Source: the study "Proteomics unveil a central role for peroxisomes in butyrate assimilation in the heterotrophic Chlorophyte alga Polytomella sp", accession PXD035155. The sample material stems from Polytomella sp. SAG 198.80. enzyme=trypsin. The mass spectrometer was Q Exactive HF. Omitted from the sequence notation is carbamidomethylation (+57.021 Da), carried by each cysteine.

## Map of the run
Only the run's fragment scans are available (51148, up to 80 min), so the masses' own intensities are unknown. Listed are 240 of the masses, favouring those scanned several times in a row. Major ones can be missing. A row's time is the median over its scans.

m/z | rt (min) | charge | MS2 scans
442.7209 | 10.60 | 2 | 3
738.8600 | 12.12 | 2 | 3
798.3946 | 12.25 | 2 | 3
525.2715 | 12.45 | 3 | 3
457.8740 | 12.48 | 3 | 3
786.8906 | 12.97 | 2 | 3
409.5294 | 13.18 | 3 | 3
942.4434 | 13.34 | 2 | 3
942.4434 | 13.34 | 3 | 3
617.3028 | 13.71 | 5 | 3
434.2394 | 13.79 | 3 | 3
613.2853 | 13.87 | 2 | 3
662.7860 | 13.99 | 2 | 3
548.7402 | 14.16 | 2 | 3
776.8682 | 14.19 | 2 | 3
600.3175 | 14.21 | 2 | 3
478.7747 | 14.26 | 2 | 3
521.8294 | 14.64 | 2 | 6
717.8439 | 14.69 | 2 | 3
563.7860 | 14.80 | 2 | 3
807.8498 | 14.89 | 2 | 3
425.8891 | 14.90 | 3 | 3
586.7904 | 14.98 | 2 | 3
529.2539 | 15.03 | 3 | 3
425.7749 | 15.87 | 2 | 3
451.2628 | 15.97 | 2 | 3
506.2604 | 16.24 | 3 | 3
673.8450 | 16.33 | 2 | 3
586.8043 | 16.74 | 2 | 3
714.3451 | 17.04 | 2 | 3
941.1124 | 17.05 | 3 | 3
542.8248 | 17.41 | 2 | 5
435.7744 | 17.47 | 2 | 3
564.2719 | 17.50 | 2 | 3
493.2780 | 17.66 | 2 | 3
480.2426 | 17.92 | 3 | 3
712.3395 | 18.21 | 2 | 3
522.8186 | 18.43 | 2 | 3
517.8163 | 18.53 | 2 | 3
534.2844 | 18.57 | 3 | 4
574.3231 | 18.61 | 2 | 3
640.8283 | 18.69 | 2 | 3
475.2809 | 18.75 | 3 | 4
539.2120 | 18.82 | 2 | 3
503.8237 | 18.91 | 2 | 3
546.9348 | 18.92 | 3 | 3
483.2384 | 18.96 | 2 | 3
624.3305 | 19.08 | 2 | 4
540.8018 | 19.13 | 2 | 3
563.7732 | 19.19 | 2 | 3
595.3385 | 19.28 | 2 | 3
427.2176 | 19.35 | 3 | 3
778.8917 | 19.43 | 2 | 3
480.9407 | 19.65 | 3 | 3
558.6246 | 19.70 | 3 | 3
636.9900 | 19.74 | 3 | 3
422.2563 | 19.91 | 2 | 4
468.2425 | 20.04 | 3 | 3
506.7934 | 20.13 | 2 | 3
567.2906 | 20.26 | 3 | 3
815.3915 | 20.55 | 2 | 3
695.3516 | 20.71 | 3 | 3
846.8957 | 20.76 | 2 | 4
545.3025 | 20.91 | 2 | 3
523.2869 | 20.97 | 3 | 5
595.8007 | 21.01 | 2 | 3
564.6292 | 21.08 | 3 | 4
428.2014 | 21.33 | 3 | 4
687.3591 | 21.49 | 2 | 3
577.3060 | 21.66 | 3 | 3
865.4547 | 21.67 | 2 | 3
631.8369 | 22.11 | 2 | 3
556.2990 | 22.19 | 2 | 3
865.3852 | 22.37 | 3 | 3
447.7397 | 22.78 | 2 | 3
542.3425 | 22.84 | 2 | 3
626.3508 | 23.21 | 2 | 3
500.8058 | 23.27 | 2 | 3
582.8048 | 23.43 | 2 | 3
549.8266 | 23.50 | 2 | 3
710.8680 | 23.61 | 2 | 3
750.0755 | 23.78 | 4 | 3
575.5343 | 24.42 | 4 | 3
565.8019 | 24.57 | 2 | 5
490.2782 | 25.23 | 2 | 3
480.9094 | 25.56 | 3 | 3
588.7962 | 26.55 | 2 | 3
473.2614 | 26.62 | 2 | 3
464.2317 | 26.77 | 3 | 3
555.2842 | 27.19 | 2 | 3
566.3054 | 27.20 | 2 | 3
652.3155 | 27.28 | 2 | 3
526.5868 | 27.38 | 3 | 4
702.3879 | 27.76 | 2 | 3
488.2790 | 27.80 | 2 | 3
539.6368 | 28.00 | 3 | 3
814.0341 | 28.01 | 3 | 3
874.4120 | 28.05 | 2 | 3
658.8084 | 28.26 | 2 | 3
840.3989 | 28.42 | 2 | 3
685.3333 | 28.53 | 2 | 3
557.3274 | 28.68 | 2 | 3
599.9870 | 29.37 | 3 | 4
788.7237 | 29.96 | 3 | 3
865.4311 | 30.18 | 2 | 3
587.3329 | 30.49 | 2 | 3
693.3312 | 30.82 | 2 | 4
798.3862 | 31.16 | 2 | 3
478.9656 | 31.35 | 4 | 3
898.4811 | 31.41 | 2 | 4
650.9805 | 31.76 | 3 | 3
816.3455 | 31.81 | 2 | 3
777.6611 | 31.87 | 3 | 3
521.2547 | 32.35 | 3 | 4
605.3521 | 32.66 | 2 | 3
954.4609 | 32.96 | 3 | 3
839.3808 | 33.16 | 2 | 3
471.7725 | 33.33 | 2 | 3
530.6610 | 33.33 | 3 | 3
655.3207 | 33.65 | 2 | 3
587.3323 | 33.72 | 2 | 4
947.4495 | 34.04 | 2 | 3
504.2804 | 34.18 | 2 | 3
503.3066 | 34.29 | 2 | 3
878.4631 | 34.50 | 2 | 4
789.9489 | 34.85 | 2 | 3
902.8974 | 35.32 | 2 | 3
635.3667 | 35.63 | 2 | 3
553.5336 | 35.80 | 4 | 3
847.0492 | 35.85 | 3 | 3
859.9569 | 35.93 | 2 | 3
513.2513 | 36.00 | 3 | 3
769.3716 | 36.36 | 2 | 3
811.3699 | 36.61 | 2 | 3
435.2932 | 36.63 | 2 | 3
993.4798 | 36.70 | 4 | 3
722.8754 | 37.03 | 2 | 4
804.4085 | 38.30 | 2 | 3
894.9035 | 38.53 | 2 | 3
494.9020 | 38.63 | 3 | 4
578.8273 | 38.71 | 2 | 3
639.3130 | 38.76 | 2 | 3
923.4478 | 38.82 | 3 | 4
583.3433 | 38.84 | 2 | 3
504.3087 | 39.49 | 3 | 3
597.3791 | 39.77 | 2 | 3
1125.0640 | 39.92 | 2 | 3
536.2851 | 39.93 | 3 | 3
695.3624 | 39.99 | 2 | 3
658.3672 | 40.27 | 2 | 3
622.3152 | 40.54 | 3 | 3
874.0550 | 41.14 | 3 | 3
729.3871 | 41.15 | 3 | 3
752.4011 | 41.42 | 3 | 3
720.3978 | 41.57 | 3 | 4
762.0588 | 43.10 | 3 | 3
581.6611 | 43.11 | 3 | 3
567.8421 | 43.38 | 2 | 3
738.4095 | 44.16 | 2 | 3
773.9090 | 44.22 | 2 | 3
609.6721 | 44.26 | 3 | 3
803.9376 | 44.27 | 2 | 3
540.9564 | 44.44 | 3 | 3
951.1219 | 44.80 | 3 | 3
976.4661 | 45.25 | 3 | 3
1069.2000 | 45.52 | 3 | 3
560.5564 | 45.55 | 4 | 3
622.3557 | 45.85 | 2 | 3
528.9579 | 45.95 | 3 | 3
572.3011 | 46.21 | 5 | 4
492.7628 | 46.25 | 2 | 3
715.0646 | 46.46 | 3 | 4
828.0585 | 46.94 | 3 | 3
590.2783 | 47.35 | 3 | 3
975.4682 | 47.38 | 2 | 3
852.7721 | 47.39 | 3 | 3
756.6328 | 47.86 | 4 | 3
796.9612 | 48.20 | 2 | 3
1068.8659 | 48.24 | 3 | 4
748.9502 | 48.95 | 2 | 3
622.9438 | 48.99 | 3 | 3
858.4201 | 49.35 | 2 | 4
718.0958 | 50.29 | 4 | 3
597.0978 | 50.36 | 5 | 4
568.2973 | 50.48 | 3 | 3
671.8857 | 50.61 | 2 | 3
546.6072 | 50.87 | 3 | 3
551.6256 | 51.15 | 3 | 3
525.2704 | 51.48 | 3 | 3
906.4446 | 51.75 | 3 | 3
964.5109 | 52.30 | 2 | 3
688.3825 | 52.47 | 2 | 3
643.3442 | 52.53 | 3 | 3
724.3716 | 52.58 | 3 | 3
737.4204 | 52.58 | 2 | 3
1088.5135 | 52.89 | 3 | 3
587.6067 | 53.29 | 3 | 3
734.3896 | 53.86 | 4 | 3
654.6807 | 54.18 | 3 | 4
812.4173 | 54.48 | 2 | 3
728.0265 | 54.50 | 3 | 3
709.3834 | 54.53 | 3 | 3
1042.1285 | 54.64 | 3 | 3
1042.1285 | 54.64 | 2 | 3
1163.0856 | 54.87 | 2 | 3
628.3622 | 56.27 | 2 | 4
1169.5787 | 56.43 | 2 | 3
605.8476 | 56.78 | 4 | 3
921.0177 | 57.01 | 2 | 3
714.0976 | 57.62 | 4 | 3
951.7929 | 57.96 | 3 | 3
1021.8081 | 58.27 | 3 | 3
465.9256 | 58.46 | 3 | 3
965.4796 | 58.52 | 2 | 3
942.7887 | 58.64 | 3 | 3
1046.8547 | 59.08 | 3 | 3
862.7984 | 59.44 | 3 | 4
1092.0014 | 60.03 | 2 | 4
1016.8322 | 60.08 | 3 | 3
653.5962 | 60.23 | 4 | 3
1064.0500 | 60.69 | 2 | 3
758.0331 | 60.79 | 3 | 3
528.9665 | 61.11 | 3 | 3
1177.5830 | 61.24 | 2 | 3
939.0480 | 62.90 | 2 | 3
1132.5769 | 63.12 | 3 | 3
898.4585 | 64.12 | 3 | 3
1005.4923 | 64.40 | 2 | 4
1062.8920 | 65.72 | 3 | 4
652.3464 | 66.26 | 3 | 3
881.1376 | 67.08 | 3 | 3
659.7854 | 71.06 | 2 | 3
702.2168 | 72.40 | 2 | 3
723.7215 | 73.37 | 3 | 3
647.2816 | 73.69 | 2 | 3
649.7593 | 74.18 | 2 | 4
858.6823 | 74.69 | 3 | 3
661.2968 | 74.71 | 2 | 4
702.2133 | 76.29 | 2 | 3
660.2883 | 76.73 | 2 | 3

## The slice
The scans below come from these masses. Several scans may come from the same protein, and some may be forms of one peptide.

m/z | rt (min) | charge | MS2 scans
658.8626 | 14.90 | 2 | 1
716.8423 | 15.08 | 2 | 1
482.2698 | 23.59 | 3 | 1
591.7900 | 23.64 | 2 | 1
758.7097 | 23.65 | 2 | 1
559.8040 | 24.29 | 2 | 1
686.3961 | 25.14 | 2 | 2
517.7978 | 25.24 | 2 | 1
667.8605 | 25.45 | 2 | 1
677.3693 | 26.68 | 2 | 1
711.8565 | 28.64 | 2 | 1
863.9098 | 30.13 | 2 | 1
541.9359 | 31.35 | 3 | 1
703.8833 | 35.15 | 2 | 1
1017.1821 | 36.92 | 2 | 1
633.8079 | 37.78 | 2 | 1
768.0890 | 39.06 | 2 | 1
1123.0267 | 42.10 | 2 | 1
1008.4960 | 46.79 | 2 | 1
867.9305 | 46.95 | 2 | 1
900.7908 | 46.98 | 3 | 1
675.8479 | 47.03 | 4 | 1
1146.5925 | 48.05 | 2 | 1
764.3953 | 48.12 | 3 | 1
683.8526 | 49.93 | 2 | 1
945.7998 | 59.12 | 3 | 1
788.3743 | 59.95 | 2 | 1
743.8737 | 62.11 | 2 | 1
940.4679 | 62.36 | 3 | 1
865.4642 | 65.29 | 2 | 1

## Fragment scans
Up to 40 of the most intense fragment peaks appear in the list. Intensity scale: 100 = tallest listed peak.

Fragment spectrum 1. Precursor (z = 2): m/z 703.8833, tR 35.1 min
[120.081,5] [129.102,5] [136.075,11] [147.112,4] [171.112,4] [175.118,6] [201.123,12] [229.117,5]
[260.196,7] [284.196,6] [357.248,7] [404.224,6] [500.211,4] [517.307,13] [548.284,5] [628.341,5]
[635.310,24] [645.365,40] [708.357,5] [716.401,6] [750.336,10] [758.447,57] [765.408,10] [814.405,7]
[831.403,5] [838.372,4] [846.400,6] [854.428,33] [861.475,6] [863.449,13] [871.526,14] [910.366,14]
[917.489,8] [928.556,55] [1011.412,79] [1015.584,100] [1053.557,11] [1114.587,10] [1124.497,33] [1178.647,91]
Interpreted peaks:
| m/z | ion |
|---|---|
| 1015.584 | y9 |
| 1178.647 | y10 |
| 758.447 | y6 |
| 928.556 | y8 |
| 645.365 | y5 |
| 871.526 | y7 |
| 517.307 | y4 |
| 201.123 | a2 |
| 136.075 | immonium Y |
| 175.118 | y1 |
| 404.224 | y3 |
| 284.196 | int. GLL |
| 229.117 | b2 |
| 628.341 | y5-NH3 |
| 171.112 | int. GL |
Call: EVYSGLLQLQTR (confidence 99%)
Source protein: GOLD domain-containing protein (PPAR00522_LOCUS13810, A0A7S0V2T3, Polytomella parva)

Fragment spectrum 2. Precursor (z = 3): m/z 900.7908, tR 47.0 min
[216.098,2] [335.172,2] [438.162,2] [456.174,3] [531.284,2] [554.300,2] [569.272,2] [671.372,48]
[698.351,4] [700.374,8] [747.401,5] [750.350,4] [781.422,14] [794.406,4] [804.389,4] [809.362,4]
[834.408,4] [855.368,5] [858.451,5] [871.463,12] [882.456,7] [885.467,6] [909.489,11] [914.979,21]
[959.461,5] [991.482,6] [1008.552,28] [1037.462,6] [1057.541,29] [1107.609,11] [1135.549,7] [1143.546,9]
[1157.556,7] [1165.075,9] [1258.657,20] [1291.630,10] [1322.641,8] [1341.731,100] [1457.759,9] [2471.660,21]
Interpreted peaks:
| m/z | ion |
|---|---|
| 1341.731 | y11 |
| 671.372 | y11 2+ |
| 1057.541 | y19 2+ |
| 1008.552 | y8 |
| 914.979 | y16 2+ |
| 781.422 | y6 |
| 871.463 | y15 2+ |
| 1107.609 | y9 |
| 909.489 | y7 |
| 855.368 | b8-NH3 |
| 456.174 | b4-H2O |
| 216.098 | int. SQ |
| 531.284 | y4 |
Call: EESQLGDISTLADPHVVQHLIENR (confidence 90%)
Source protein: acetate--CoA ligase (PPAR00522_LOCUS4459, A0A7S0UP38, Polytomella parva)

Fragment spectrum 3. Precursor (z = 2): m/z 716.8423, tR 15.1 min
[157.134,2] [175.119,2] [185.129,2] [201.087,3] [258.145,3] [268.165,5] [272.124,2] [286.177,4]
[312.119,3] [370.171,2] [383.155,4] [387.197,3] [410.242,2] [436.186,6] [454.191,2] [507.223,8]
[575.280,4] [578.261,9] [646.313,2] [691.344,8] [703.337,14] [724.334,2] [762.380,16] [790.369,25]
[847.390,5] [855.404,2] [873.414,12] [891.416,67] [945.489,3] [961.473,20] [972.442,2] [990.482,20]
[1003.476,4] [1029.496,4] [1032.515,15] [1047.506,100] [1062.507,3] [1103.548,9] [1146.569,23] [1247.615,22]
Interpreted peaks:
| m/z | ion |
|---|---|
| 961.473 | y9 |
| 762.380 | y7 |
| 1032.515 | y10 |
| 873.414 | y8-NH3 |
| 578.261 | y5 |
| 1103.548 | y11 |
| 691.344 | y6 |
| 507.223 | y4 |
| 436.186 | y3 |
| 383.155 | b4-H2O |
| 312.119 | b3-H2O |
| 258.145 | y2-H2O |
| 201.087 | b2 |
| 454.191 | b5-H2O |
| 272.124 | int. AEA |
Call: EAEAAAQALAACEK (confidence 99%)
Source protein: Uncharacterized protein (PPAR00522_LOCUS7321, A0A7S0YDV1, Polytomella parva)

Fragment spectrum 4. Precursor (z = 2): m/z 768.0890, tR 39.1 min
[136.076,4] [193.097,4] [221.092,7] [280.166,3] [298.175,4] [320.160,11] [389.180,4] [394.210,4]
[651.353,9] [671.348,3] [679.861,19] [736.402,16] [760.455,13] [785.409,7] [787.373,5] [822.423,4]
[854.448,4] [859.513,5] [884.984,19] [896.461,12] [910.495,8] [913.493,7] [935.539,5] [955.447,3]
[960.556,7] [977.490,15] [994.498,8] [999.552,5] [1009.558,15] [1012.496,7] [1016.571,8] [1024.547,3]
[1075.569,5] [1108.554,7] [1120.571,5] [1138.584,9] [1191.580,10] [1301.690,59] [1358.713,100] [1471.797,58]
Interpreted peaks: none
Call: unassigned

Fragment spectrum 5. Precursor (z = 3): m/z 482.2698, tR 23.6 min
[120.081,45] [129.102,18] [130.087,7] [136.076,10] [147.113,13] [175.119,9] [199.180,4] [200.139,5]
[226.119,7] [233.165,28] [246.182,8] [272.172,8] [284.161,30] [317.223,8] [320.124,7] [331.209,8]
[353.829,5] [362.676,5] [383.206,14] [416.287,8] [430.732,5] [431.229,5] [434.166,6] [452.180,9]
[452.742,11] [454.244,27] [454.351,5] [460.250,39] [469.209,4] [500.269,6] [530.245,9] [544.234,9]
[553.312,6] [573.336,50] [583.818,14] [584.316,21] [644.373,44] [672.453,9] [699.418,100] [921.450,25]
Interpreted peaks:
| m/z | ion |
|---|---|
| 699.418 | y6 |
| 120.081 | immonium F |
| 233.165 | a2 |
| 454.244 | int. PWVA |
| 584.316 | y10-NH3 2+ |
| 129.102 | y1-H2O |
| 383.206 | int. PWV |
| 583.818 | y10-H2O 2+ |
| 147.113 | y1 |
| 416.287 | y4 |
| 246.182 | y2 |
| 130.087 | y1-NH3 |
| 553.312 | int. PWVAV |
Call: FLQDNKPWVAVK (confidence 90%)
Source protein: methionine--tRNA ligase (PPAR00522_LOCUS8870, A0A7S0UYL9, Polytomella parva)

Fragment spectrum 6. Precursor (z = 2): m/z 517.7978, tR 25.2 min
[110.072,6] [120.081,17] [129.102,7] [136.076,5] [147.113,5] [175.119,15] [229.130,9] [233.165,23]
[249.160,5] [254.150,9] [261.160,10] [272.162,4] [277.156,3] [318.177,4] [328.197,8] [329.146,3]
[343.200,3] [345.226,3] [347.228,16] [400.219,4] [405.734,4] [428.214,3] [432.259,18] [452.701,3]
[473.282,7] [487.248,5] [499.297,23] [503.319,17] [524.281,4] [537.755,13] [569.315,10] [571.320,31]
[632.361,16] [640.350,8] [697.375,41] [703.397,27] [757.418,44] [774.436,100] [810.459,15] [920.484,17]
Interpreted peaks:
| m/z | ion |
|---|---|
| 774.436 | y8 |
| 703.397 | y7 |
| 233.165 | a2 |
| 120.081 | immonium F |
| 503.319 | y5 |
| 347.228 | y3 |
| 632.361 | y6 |
| 261.160 | b2 |
| 129.102 | y1-H2O |
| 147.113 | y1 |
| 329.146 | int. AAEG |
| 343.200 | y7-H2O 2+ |
Call: FLAAEGVSLK (confidence 99%)
Source protein: Uncharacterized protein (PPAR00522_LOCUS7321, A0A7S0YDV1, Polytomella parva)

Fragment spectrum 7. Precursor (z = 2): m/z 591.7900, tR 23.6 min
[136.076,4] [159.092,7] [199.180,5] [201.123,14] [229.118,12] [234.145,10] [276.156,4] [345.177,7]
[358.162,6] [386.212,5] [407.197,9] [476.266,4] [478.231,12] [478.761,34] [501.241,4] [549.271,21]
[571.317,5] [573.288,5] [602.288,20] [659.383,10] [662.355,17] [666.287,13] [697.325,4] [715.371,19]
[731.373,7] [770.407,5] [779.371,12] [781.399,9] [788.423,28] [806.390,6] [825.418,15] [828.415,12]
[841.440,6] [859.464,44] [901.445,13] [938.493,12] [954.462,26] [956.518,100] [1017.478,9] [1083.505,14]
Interpreted peaks:
| m/z | ion |
|---|---|
| 954.462 | y8 |
| 549.271 | y5 |
| 662.355 | y6 |
| 825.418 | y7 |
| 201.123 | a2 |
| 1083.505 | y9 |
| 229.118 | b2 |
| 478.231 | y4 |
| 407.197 | y3 |
| 358.162 | b3 |
| 136.076 | immonium Y |
| 276.156 | y2 |
Call: VEEYLAAMEK (confidence 99%)
Source protein: methionine--tRNA ligase (PPAR00522_LOCUS8870, A0A7S0UYL9, Polytomella parva)

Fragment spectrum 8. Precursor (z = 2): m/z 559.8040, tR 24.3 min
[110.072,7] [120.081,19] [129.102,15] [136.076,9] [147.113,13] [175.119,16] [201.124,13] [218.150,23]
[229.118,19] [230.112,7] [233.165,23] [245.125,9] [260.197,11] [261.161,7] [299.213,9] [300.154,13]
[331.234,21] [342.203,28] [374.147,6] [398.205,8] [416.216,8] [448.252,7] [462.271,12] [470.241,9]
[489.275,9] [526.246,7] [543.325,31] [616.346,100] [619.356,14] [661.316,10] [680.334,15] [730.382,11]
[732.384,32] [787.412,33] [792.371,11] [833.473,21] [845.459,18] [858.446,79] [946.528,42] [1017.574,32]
Interpreted peaks:
| m/z | ion |
|---|---|
| 616.346 | y6 |
| 858.446 | y9 |
| 787.412 | y8 |
| 233.165 | a2 |
| 218.150 | y2 |
| 120.081 | immonium F |
| 129.102 | y1-H2O |
| 201.124 | y2-NH3 |
| 147.113 | y1 |
| 462.271 | y4 |
| 730.382 | y7 |
| 470.241 | int. PGPFA |
| 261.161 | b2 |
Call: FLAGNPGPFAK (confidence 99%)
Source protein: Uncharacterized protein (PPAR00522_LOCUS5999, A0A7S0UVK4, Polytomella parva)

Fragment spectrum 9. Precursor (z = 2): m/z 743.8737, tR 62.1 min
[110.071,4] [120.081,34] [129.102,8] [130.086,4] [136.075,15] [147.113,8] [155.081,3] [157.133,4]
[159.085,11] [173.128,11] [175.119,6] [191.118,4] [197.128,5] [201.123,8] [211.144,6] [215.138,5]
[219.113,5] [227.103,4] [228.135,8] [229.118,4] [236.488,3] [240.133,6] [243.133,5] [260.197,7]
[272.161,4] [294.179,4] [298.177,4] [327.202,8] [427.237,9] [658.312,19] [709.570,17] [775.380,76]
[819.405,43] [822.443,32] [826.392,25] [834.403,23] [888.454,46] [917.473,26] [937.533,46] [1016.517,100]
Interpreted peaks: none
Call: not identified

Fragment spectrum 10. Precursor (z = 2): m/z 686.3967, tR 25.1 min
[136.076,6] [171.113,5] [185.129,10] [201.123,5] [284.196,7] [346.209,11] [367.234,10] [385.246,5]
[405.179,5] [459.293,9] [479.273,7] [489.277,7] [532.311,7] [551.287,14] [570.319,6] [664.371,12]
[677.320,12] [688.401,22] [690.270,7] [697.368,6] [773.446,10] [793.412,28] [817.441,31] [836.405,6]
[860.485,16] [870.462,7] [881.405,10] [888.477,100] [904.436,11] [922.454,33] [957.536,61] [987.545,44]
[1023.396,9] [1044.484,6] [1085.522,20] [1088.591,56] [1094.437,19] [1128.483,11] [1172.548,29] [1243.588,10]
Interpreted peaks:
| m/z | ion |
|---|---|
| 888.477 | y9 |
| 1088.591 | y11 |
| 987.545 | y10 |
| 817.441 | y8 |
| 688.401 | y7 |
| 346.209 | y4 |
| 367.234 | b4-H2O |
| 185.129 | b2 |
| 459.293 | y5 |
| 870.462 | y9-H2O |
| 284.196 | b3 |
| 570.319 | y6-NH3 |
| 171.113 | int. AV |
| 201.123 | y2-NH3 |
| 385.246 | b4 |
Call: LAVTVAETQLAGAK (confidence 99%)
Source protein: Uncharacterized protein (PPAR00522_LOCUS7321, A0A7S0YDV1, Polytomella parva)

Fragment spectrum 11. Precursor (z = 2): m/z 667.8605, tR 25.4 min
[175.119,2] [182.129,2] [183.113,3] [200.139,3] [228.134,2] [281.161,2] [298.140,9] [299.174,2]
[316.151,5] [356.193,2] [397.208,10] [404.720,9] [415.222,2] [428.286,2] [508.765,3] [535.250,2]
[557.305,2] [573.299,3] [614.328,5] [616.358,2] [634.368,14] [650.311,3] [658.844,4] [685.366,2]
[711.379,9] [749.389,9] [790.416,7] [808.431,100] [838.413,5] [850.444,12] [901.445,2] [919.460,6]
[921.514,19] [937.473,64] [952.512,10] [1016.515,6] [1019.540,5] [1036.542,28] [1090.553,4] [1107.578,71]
Interpreted peaks:
| m/z | ion |
|---|---|
| 1107.578 | y10 |
| 937.473 | y8 |
| 1036.542 | y9 |
| 634.368 | y5 |
| 850.444 | y7 |
| 749.389 | y6 |
| 919.460 | y8-H2O |
| 1090.553 | y10-NH3 |
| 200.139 | a2 |
| 281.161 | b3-H2O |
| 175.119 | y1 |
| 228.134 | b2 |
| 299.174 | b3 |
Call: QVAVSTDQLAFR (confidence 99%)
Source protein: Uncharacterized protein (PPAR00522_LOCUS7321, A0A7S0YDV1, Polytomella parva)

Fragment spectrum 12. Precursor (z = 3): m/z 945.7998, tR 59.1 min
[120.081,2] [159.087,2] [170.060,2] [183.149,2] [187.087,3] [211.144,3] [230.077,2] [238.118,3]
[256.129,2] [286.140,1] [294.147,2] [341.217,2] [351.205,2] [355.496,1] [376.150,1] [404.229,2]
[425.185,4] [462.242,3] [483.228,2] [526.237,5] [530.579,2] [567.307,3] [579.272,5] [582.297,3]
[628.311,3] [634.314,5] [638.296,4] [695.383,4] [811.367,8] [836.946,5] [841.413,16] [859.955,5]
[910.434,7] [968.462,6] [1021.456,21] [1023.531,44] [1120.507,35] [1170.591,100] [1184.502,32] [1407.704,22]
Interpreted peaks:
| m/z | ion |
|---|---|
| 1170.591 | b10 |
| 1023.531 | b9 |
| 1120.507 | y10-CH4SO |
| 1184.502 | y10 |
| 1407.704 | b13-H2O |
| 811.367 | b7 |
| 910.434 | b8 |
| 526.237 | y4 |
| 425.185 | y3 |
| 695.383 | int. PFHTVI |
| 238.118 | int. PAS-H2O |
| 294.147 | y2 |
| 120.081 | immonium F |
| 230.077 | b2 |
| 256.129 | int. PAS |
Call: DNVPFHTVIFPASLIGTGEQWTMM(+15.99)K (confidence 85%); or DNVPFHTVIFPASLIGTGEQWTM(+15.99)MK (confidence 5%)
Positional isomers that this scan does not fully resolve.
Source protein: methionine--tRNA ligase (PPAR00522_LOCUS8870, A0A7S0UYL9, Polytomella parva)

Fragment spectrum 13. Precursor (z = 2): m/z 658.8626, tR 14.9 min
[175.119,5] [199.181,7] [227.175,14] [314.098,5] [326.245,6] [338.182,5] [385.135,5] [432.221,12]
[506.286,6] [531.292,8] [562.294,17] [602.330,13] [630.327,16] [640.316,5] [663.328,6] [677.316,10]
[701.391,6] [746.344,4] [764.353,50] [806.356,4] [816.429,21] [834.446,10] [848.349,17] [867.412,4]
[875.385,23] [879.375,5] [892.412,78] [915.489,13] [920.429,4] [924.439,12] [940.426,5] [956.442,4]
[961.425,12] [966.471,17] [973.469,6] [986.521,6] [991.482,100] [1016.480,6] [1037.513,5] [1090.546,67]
Interpreted peaks:
| m/z | ion |
|---|---|
| 991.482 | y9 |
| 892.412 | y8 |
| 1090.546 | y10 |
| 764.353 | y7 |
| 875.385 | y8-NH3 |
| 562.294 | y5 |
| 227.175 | b2 |
| 677.316 | y6 |
| 199.181 | a2 |
| 326.245 | b3 |
| 973.469 | y9-H2O |
| 175.119 | y1 |
| 746.344 | y7-H2O |
Call: LLVVQSDQSTAR (confidence 99%)
Source protein: Damage-control phosphatase ARMT1-like metal-binding domain-containing protein (PPAR00522_LOCUS788, A0A7S0UPF3, Polytomella parva)

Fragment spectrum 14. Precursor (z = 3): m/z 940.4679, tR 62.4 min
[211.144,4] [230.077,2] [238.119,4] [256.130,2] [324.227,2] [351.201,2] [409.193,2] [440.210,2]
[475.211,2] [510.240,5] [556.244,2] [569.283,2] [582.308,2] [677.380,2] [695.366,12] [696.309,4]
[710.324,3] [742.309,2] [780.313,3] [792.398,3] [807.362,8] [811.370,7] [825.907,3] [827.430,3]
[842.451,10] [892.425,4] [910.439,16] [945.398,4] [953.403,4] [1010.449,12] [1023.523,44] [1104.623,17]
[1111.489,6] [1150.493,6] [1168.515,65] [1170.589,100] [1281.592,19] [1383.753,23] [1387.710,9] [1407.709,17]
Compared with scan 12, the neutral mass is about 16.00 Da lighter. Shared peaks include scan 12's b2, b7, b8, b9 and b10. Shifted by that mass: that scan's y3 to 409.193, y4 to 510.240, y10 to 1168.515.
Interpreted peaks:
| m/z | ion |
|---|---|
| 1170.589 | b10 |
| 1168.515 | y10 |
| 1023.523 | b9 |
| 1281.592 | y11 |
| 1407.709 | b13-H2O |
| 910.439 | b8 |
| 1010.449 | y8 |
| 811.370 | b7 |
| 1150.493 | y10-H2O |
| 1111.489 | y9 |
| 510.240 | y4 |
| 892.425 | b8-H2O |
| 238.119 | int. PAS-H2O |
| 710.324 | b6 |
| 409.193 | y3 |
| 256.130 | int. PAS |
| 556.244 | y9 2+ |
| 230.077 | b2 |
Call: DNVPFHTVIFPASLIGTGEQWTMMK (confidence 99%)
Source protein: methionine--tRNA ligase (PPAR00522_LOCUS8870, A0A7S0UYL9, Polytomella parva)

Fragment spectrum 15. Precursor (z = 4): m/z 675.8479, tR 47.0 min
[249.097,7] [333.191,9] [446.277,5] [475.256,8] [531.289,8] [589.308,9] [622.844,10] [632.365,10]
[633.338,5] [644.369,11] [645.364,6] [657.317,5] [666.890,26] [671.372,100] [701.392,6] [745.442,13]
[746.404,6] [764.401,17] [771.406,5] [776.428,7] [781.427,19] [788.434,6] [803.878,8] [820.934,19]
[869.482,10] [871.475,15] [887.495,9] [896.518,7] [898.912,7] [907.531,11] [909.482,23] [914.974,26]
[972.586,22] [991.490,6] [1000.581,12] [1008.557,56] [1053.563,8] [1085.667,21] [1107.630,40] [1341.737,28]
Same neutral mass as scan 2, at another charge and at about the same time. The peaks in common include scan 2's y6, y7, y8, y9, y11, y11 2+, y15 2+ and y16 2+.
Interpreted peaks:
| m/z | ion |
|---|---|
| 671.372 | y11 2+ |
| 1008.557 | y8 |
| 1107.630 | y9 |
| 1341.737 | y11 |
| 914.974 | y16 2+ |
| 909.482 | y7 |
| 820.934 | y14 2+ |
| 781.427 | y6 |
| 764.401 | y13 2+ |
| 871.475 | y15 2+ |
| 644.369 | y5 |
| 622.844 | y10 2+ |
| 531.289 | y4 |
Call: EESQLGDISTLADPHVVQHLIENR (confidence 99%)
Source protein: acetate--CoA ligase (PPAR00522_LOCUS4459, A0A7S0UP38, Polytomella parva)

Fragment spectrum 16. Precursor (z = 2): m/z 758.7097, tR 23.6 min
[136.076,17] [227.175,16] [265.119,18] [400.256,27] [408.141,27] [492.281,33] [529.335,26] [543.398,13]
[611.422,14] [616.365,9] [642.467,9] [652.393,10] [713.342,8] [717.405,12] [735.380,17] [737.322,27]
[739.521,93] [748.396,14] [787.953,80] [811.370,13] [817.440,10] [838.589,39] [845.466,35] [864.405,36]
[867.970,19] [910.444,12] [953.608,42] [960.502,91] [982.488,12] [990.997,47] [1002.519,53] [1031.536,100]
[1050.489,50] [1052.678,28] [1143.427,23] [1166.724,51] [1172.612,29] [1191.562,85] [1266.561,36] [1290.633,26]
Interpreted peaks: none
Call: no reliable match

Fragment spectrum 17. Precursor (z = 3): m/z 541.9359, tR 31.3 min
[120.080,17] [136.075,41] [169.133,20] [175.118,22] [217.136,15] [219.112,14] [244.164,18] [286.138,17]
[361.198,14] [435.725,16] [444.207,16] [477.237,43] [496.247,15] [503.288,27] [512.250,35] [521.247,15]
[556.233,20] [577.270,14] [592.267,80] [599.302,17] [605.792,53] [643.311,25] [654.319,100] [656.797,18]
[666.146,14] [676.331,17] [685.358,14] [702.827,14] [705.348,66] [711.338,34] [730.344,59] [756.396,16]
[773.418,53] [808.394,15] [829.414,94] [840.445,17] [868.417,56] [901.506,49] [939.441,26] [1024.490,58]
Interpreted peaks:
| m/z | ion |
|---|---|
| 592.267 | y5 |
| 705.348 | y6 |
| 868.417 | y7 |
| 477.237 | y4 |
| 136.075 | immonium Y |
| 939.441 | y8 |
| 175.118 | y1 |
| 756.396 | b7 |
| 444.207 | b4 |
| 685.358 | b6 |
Call: LSDQLQAYIDNTSR (confidence 99%)
Source protein: methionine--tRNA ligase (PPAR00522_LOCUS8870, A0A7S0UYL9, Polytomella parva)

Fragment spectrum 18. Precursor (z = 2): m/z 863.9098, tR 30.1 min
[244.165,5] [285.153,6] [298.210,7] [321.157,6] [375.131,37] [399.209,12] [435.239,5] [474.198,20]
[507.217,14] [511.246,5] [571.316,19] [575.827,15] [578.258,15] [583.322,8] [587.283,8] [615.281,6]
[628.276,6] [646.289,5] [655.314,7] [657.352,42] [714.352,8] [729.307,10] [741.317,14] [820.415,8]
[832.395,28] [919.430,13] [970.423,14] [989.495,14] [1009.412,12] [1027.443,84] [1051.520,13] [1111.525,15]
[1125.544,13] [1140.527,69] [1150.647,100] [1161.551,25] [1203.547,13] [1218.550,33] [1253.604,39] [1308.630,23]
Interpreted peaks:
| m/z | ion |
|---|---|
| 1161.551 | y10 |
| 1308.630 | y11 |
| 399.209 | y3 |
| 714.352 | y6 |
| 615.281 | y5 |
Call: SLMSFGDKFVTDHSR (confidence 90%)
Source protein: acetate--CoA ligase (PPAR00522_LOCUS4459, A0A7S0UP38, Polytomella parva)

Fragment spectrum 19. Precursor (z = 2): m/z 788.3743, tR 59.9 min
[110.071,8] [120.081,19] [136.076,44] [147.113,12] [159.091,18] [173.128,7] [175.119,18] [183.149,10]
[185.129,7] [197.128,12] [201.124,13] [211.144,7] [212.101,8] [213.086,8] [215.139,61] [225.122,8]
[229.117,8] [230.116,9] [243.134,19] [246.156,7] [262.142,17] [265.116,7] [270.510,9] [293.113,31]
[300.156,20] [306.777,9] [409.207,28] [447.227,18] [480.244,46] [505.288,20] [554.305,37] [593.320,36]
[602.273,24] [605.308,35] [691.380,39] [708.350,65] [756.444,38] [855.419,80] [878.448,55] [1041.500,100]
Interpreted peaks:
| m/z | ion |
|---|---|
| 1041.500 | y8 |
| 855.419 | y7 |
| 708.350 | y6 |
| 215.139 | a2 |
| 480.244 | y4 |
| 136.076 | immonium Y |
| 593.320 | y5 |
| 293.113 | int. YE |
| 409.207 | y3 |
| 300.156 | int. DIA |
| 120.081 | immonium F |
| 243.134 | b2 |
| 159.091 | immonium W |
| 262.142 | y2 |
| 201.124 | int. DI-CO |
| 147.113 | y1 |
| 229.117 | int. DI |
| 225.122 | b2-H2O |
| 185.129 | int. IA |
| 265.116 | int. YE-CO |
Call: EIYEWFDIAFDK (confidence 99%)
Source protein: methionine--tRNA ligase (PPAR00522_LOCUS8870, A0A7S0UYL9, Polytomella parva)

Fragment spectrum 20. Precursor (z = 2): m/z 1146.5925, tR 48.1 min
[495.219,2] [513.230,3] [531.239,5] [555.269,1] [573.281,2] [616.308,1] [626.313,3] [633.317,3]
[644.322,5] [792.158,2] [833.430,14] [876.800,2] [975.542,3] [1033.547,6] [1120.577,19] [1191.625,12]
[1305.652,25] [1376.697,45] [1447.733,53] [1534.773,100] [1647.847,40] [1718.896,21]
Interpreted peaks:
| m/z | ion |
|---|---|
| 1534.773 | y15 |
| 1447.733 | y14 |
| 1376.697 | y13 |
| 1647.847 | y16 |
| 1305.652 | y12 |
| 1718.896 | y17 |
| 1120.577 | y10 |
| 833.430 | y7 |
| 1191.625 | y11 |
| 1033.547 | y9 |
| 644.322 | b7 |
| 626.313 | b7-H2O |
| 633.317 | y5 |
| 573.281 | b6 |
| 555.269 | b6-H2O |
Call: ISAAETALSAANASTVSLSEELR at M+1 (confidence 99%)
Source protein: Uncharacterized protein (PPAR00522_LOCUS7321, A0A7S0YDV1, Polytomella parva)

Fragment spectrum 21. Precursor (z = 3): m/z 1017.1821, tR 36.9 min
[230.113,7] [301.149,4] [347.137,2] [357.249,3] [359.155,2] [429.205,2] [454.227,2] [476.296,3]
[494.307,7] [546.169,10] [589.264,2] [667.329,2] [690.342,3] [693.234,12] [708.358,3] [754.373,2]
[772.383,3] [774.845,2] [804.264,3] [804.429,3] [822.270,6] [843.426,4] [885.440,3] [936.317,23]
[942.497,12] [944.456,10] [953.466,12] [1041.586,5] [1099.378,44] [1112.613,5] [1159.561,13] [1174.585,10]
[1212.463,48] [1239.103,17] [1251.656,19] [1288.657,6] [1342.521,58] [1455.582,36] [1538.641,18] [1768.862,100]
Interpreted peaks:
| m/z | ion |
|---|---|
| 1768.862 | y16 |
| 953.466 | y17 2+ |
| 942.497 | y8 |
| 944.456 | y17-H2O 2+ |
| 230.113 | int. GTA |
| 494.307 | y4 |
| 1041.586 | y9 |
| 1112.613 | y10 |
| 843.426 | y7 |
| 772.383 | y14 2+ |
| 357.249 | y3 |
| 476.296 | y4-H2O |
| 454.227 | b5-H2O |
| 359.155 | int. GTAE |
Call: IGTAEVESALVAHPQCAEAAVVAYDHPIK at M+3 (confidence 80%); or IGTAEVESALVAHPQ(+0.98)CAEAAVVAYDHPIK at M+2 (confidence 10%)
A deamidated peptide is hard to tell from a heavier isotope of the unmodified one.
Source protein: acetate--CoA ligase (PPAR00522_LOCUS4459, A0A7S0UP38, Polytomella parva)

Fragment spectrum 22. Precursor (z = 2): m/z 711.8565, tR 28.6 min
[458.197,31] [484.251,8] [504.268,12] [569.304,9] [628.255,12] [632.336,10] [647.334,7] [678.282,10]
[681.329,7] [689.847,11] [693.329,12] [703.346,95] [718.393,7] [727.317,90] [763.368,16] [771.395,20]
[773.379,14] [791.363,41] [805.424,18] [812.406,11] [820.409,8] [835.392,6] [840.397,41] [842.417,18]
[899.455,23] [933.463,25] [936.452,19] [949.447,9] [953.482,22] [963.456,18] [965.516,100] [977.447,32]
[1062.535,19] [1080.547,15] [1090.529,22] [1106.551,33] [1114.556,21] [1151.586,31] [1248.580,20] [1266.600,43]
Interpreted peaks:
| m/z | ion |
|---|---|
| 965.516 | y8 |
| 703.346 | parent-NH3 2+ |
| 1266.600 | y11 |
| 791.363 | b7 |
| 977.447 | b8 |
| 1151.586 | y10 |
| 458.197 | b4 |
| 1090.529 | b9 |
| 1248.580 | b11 |
| 1062.535 | y9-H2O |
| 763.368 | a7 |
| 1080.547 | y9 |
| 678.282 | b6 |
| 949.447 | a8 |
Call: RDADGYIWITGR (confidence 99%)
Source protein: acetate--CoA ligase (PPAR00522_LOCUS4459, A0A7S0UP38, Polytomella parva)

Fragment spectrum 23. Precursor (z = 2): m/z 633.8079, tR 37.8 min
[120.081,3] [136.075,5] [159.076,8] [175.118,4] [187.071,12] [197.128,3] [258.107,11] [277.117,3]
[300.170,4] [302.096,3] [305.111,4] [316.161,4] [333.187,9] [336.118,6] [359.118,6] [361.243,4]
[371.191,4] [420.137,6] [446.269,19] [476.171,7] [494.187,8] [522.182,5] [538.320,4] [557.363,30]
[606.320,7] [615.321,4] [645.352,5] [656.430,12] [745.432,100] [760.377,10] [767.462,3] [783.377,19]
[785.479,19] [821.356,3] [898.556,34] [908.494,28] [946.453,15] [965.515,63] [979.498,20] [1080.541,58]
Against scan 22, the neutral mass is about 156.10 Da lighter. Shared peaks include that scan's y8 and y9. Shifted by that mass: scan 22's b4 to 302.096 (b3 here), b6 to 522.182 (b5 here).
Interpreted peaks:
| m/z | ion |
|---|---|
| 745.432 | y6 |
| 965.515 | y8 |
| 1080.541 | y9 |
| 908.494 | y7 |
| 446.269 | y4 |
| 187.071 | b2 |
| 333.187 | y3 |
| 159.076 | a2 |
| 494.187 | a5 |
| 336.118 | int. DGY |
| 359.118 | b4 |
| 522.182 | b5 |
| 136.075 | immonium Y |
| 615.321 | y5-NH3 |
| 175.118 | y1 |
| 316.161 | y3-NH3 |
| 300.170 | int. IW |
| 302.096 | b3 |
Call: DADGYIWITGR (confidence 99%)
Source protein: acetate--CoA ligase (PPAR00522_LOCUS4459, A0A7S0UP38, Polytomella parva)

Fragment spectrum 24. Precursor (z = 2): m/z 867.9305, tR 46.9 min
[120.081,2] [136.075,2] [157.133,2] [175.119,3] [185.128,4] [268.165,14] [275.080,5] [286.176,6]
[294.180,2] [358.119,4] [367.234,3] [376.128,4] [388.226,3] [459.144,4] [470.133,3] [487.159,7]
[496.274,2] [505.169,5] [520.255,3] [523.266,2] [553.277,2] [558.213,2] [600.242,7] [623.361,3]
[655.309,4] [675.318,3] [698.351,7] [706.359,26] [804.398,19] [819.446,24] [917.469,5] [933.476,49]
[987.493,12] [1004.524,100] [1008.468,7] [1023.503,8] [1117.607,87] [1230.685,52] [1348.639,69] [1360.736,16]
Interpreted peaks:
| m/z | ion |
|---|---|
| 1004.524 | y9 |
| 1117.607 | y10 |
| 1230.685 | y11 |
| 933.476 | y8 |
| 706.359 | y6 |
| 819.446 | y7 |
| 987.493 | y9-NH3 |
| 600.242 | b5-H2O |
| 487.159 | b4-H2O |
| 505.169 | b4 |
| 275.080 | b2 |
| 358.119 | b3-H2O |
| 185.128 | int. LA |
| 376.128 | b3 |
| 175.119 | y1 |
| 388.226 | y3 |
| 120.081 | immonium F |
| 157.133 | int. LA-CO |
Call: CNTELLANLGNFVNR (confidence 99%)
Source protein: methionine--tRNA ligase (PPAR00522_LOCUS8870, A0A7S0UYL9, Polytomella parva)

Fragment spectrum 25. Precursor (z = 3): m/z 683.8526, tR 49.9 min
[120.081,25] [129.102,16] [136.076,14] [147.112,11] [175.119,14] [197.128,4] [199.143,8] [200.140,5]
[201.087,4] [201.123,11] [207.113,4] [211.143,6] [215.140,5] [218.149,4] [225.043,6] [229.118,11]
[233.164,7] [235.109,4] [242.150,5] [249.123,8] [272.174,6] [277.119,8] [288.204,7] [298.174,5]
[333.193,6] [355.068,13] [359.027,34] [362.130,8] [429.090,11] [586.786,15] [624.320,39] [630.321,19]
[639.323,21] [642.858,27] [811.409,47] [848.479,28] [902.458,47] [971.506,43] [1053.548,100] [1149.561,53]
Interpreted peaks: none
Call: none found

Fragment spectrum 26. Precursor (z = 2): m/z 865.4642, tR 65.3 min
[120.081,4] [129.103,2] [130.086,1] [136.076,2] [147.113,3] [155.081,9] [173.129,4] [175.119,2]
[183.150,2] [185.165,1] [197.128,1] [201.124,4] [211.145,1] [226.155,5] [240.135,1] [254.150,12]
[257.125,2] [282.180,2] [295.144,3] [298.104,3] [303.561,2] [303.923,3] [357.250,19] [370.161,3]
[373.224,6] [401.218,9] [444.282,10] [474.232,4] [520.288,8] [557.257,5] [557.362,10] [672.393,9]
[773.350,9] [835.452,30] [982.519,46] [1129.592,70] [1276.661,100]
Interpreted peaks:
| m/z | ion |
|---|---|
| 1276.661 | y10 |
| 1129.592 | y9 |
| 982.519 | y8 |
| 835.452 | y7 |
| 357.250 | y3 |
| 254.150 | int. PGV |
| 557.362 | y5 |
| 444.282 | y4 |
| 401.218 | int. PGVF |
| 672.393 | y6 |
| 155.081 | int. PG |
| 173.129 | a2 |
| 120.081 | immonium F |
| 201.124 | b2 |
| 295.144 | int. FF |
| 147.113 | y1 |
| 183.150 | int. LP-CO |
| 136.076 | immonium Y |
| 129.103 | y1-H2O |
| 211.145 | int. LP |
| 130.086 | y1-NH3 |
Call: SLPGVFFFYDLSPIK (confidence 99%)
Source protein: Endoplasmic reticulum vesicle transporter C-terminal domain-containing protein (PPAR00522_LOCUS20049, A0A7S0VPR8, Polytomella parva)

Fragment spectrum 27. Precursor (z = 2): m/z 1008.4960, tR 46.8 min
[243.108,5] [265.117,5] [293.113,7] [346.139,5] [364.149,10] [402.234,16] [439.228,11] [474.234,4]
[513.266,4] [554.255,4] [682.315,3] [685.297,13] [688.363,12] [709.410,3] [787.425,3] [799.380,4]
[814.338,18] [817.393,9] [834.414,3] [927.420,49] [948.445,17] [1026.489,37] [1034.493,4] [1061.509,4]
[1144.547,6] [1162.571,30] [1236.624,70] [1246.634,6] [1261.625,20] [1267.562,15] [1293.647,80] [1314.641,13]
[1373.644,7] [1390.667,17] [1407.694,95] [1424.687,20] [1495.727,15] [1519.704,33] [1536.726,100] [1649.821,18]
Interpreted peaks:
| m/z | ion |
|---|---|
| 1407.694 | y13-NH3 |
| 1162.571 | y11 |
| 1424.687 | y13 |
| 1261.625 | y12 |
| 948.445 | y9 |
| 402.234 | y4 |
| 1495.727 | y14 |
| 688.363 | y7 |
| 817.393 | y8 |
| 1144.547 | y11-H2O |
| 243.108 | b3 |
| 799.380 | y8-H2O |
| 1061.509 | y10 |
| 513.266 | y5-NH3 |
| 834.414 | b8-H2O |
Call: GQGIYAYVTLMEGTQPSAK at M+2 (confidence 95%)
Source protein: acetate--CoA ligase (PPAR00522_LOCUS4459, A0A7S0UP38, Polytomella parva)

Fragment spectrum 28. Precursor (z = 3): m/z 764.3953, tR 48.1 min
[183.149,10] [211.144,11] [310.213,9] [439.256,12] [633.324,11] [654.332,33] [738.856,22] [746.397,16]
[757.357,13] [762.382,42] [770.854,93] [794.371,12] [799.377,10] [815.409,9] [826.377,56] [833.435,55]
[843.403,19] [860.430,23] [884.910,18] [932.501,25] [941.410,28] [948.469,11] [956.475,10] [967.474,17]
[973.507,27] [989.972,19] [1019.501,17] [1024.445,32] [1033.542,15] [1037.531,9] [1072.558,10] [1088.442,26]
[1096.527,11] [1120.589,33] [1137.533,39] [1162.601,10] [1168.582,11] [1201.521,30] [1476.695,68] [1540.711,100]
Interpreted peaks:
| m/z | ion |
|---|---|
| 833.435 | y7 |
| 1120.589 | y10 |
| 932.501 | y8 |
| 746.397 | y6 |
| 1033.542 | y9 |
| 633.324 | y5 |
| 1037.531 | y21-NH3 2+ |
Call: ISAAETALSAANASTVSLSEELR (confidence 90%)
Source protein: Uncharacterized protein (PPAR00522_LOCUS7321, A0A7S0YDV1, Polytomella parva)

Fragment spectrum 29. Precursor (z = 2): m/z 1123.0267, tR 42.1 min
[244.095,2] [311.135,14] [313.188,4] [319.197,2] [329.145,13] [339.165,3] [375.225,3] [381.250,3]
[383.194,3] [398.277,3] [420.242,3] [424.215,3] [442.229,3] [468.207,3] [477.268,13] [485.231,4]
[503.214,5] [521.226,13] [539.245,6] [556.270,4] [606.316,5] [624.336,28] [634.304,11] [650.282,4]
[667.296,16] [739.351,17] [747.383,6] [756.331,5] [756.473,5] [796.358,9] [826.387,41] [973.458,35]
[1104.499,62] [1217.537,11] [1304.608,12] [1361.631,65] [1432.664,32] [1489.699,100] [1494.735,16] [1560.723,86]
Interpreted peaks:
| m/z | ion |
|---|---|
| 1489.699 | y15 |
| 1560.723 | y16 |
| 1361.631 | y13 |
| 1104.499 | y10 |
| 826.387 | y8 |
| 973.458 | y9 |
| 1432.664 | y14 |
| 624.336 | y6 |
| 739.351 | y7 |
| 667.296 | b6-H2O |
| 311.135 | b3-H2O |
| 477.268 | y5 |
| 329.145 | b3 |
| 1304.608 | y12 |
| 796.358 | b8-NH3 |
| 539.245 | b5-NH3 |
| 606.316 | y6-H2O |
| 485.231 | int. QLNE |
| 556.270 | b5 |
| 313.188 | int. AQL |
| 442.229 | b4 |
| 424.215 | b4-H2O |
| 420.242 | y4 |
| 319.197 | y3 |
Call: EAQLNEAGAGSIMFSDFGTTAK (confidence 99%)
Source protein: Fatty acid desaturase domain-containing protein (PPAR00522_LOCUS11977, A0A7S0V2X9, Polytomella parva)

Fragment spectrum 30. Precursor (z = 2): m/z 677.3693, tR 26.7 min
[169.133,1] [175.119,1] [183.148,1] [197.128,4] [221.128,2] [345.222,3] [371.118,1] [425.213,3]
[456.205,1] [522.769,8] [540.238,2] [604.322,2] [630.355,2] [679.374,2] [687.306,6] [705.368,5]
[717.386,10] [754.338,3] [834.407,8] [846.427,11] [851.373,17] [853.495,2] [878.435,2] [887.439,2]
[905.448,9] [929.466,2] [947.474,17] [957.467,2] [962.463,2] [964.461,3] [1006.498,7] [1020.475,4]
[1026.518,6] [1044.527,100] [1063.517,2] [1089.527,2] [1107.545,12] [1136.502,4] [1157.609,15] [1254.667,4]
Interpreted peaks:
| m/z | ion |
|---|---|
| 1044.527 | y10 |
| 947.474 | y9 |
| 1157.609 | y11 |
| 846.427 | y8 |
| 717.386 | y7 |
| 522.769 | y10 2+ |
| 1026.518 | y10-H2O |
| 197.128 | b2 |
| 1254.667 | y12 |
| 345.222 | y3 |
| 630.355 | y6 |
| 929.466 | y9-H2O |
| 169.133 | a2 |
| 175.119 | y1 |
Call: VPIPTESGLDAVR (confidence 99%)
Source protein: methionine--tRNA ligase (PPAR00522_LOCUS8870, A0A7S0UYL9, Polytomella parva)
Apparently also in the isolation window: TFTTAETMLNAR (2+, m/z 678.33): y5 604.322, y6 705.368, y7 834.407, y8 905.448, y9 1006.498, y10 1107.545

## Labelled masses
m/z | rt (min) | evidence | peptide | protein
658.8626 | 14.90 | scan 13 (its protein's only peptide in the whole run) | LLVVQSDQSTAR | Damage-control phosphatase ARMT1-like metal-binding domain-containing protein (A0A7S0UPF3) (rests on one peptide)
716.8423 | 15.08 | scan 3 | EAEAAAQALAACEK | Uncharacterized protein (A0A7S0YDV1)
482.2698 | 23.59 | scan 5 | FLQDNKPWVAVK | methionine--tRNA ligase (A0A7S0UYL9)
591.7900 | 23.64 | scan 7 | VEEYLAAMEK | methionine--tRNA ligase (A0A7S0UYL9)
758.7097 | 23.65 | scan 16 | unknown | -
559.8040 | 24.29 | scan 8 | FLAGNPGPFAK | Uncharacterized protein (A0A7S0UVK4)
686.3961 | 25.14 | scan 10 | LAVTVAETQLAGAK | Uncharacterized protein (A0A7S0YDV1)
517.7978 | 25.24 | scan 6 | FLAAEGVSLK | Uncharacterized protein (A0A7S0YDV1)
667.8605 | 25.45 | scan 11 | QVAVSTDQLAFR | Uncharacterized protein (A0A7S0YDV1)
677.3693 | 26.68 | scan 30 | VPIPTESGLDAVR | methionine--tRNA ligase (A0A7S0UYL9)
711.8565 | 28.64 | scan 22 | RDADGYIWITGR | acetate--CoA ligase (A0A7S0UP38)
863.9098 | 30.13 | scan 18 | SLMSFGDKFVTDHSR | acetate--CoA ligase (A0A7S0UP38)
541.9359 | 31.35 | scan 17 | LSDQLQAYIDNTSR | methionine--tRNA ligase (A0A7S0UYL9)
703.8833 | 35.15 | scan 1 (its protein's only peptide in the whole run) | EVYSGLLQLQTR | GOLD domain-containing protein (A0A7S0V2T3) (rests on one peptide)
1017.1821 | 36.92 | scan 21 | IGTAEVESALVAHPQCAEAAVVAYDHPIK at M+3 (uncertain) | acetate--CoA ligase (A0A7S0UP38)
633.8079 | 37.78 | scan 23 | DADGYIWITGR | acetate--CoA ligase (A0A7S0UP38)
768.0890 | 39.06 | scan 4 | unknown | -
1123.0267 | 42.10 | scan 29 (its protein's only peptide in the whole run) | EAQLNEAGAGSIMFSDFGTTAK | Fatty acid desaturase domain-containing protein (A0A7S0V2X9) (rests on one peptide)
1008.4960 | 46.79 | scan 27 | GQGIYAYVTLMEGTQPSAK at M+2 | acetate--CoA ligase (A0A7S0UP38)
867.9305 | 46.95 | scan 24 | CNTELLANLGNFVNR | methionine--tRNA ligase (A0A7S0UYL9)
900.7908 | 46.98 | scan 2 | EESQLGDISTLADPHVVQHLIENR | acetate--CoA ligase (A0A7S0UP38)
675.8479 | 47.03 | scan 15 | EESQLGDISTLADPHVVQHLIENR | acetate--CoA ligase (A0A7S0UP38)
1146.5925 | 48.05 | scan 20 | ISAAETALSAANASTVSLSEELR at M+1 | Uncharacterized protein (A0A7S0YDV1)
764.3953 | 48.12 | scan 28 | ISAAETALSAANASTVSLSEELR | Uncharacterized protein (A0A7S0YDV1)
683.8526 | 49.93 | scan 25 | unknown | -
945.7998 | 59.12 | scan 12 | DNVPFHTVIFPASLIGTGEQWTMM(+15.99)K (site uncertain) | methionine--tRNA ligase (A0A7S0UYL9)
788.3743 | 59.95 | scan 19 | EIYEWFDIAFDK | methionine--tRNA ligase (A0A7S0UYL9)
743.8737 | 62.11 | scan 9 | unknown | -
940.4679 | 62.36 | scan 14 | DNVPFHTVIFPASLIGTGEQWTMMK | methionine--tRNA ligase (A0A7S0UYL9)
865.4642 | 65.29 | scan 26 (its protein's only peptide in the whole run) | SLPGVFFFYDLSPIK | Endoplasmic reticulum vesicle transporter C-terminal domain-containing protein (A0A7S0VPR8) (rests on one peptide)

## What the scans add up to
- Scans 2, 15, 18, 21, 22, 23 and 27: 6 peptides of acetate--CoA ligase (PPAR00522_LOCUS4459, A0A7S0UP38, Polytomella parva). These scans cover residues 9-23, 151-162, 174-221 and 269-292 of its 294 residues.
- Scans 3, 6, 10, 11, 20 and 28: 5 peptides of Uncharacterized protein (PPAR00522_LOCUS7321, A0A7S0YDV1, Polytomella parva). These scans cover residues 223-236, 402-415, 418-429, 438-460 and 487-496 of its 626 residues.
- Scans 5, 7, 12, 14, 17, 19, 24 and 30: 7 peptides of methionine--tRNA ligase (PPAR00522_LOCUS8870, A0A7S0UYL9, Polytomella parva). These scans cover residues 124-135, 239-252, 337-361, 424-438, 451-463, 473-482 and 502-513 of its 530 residues.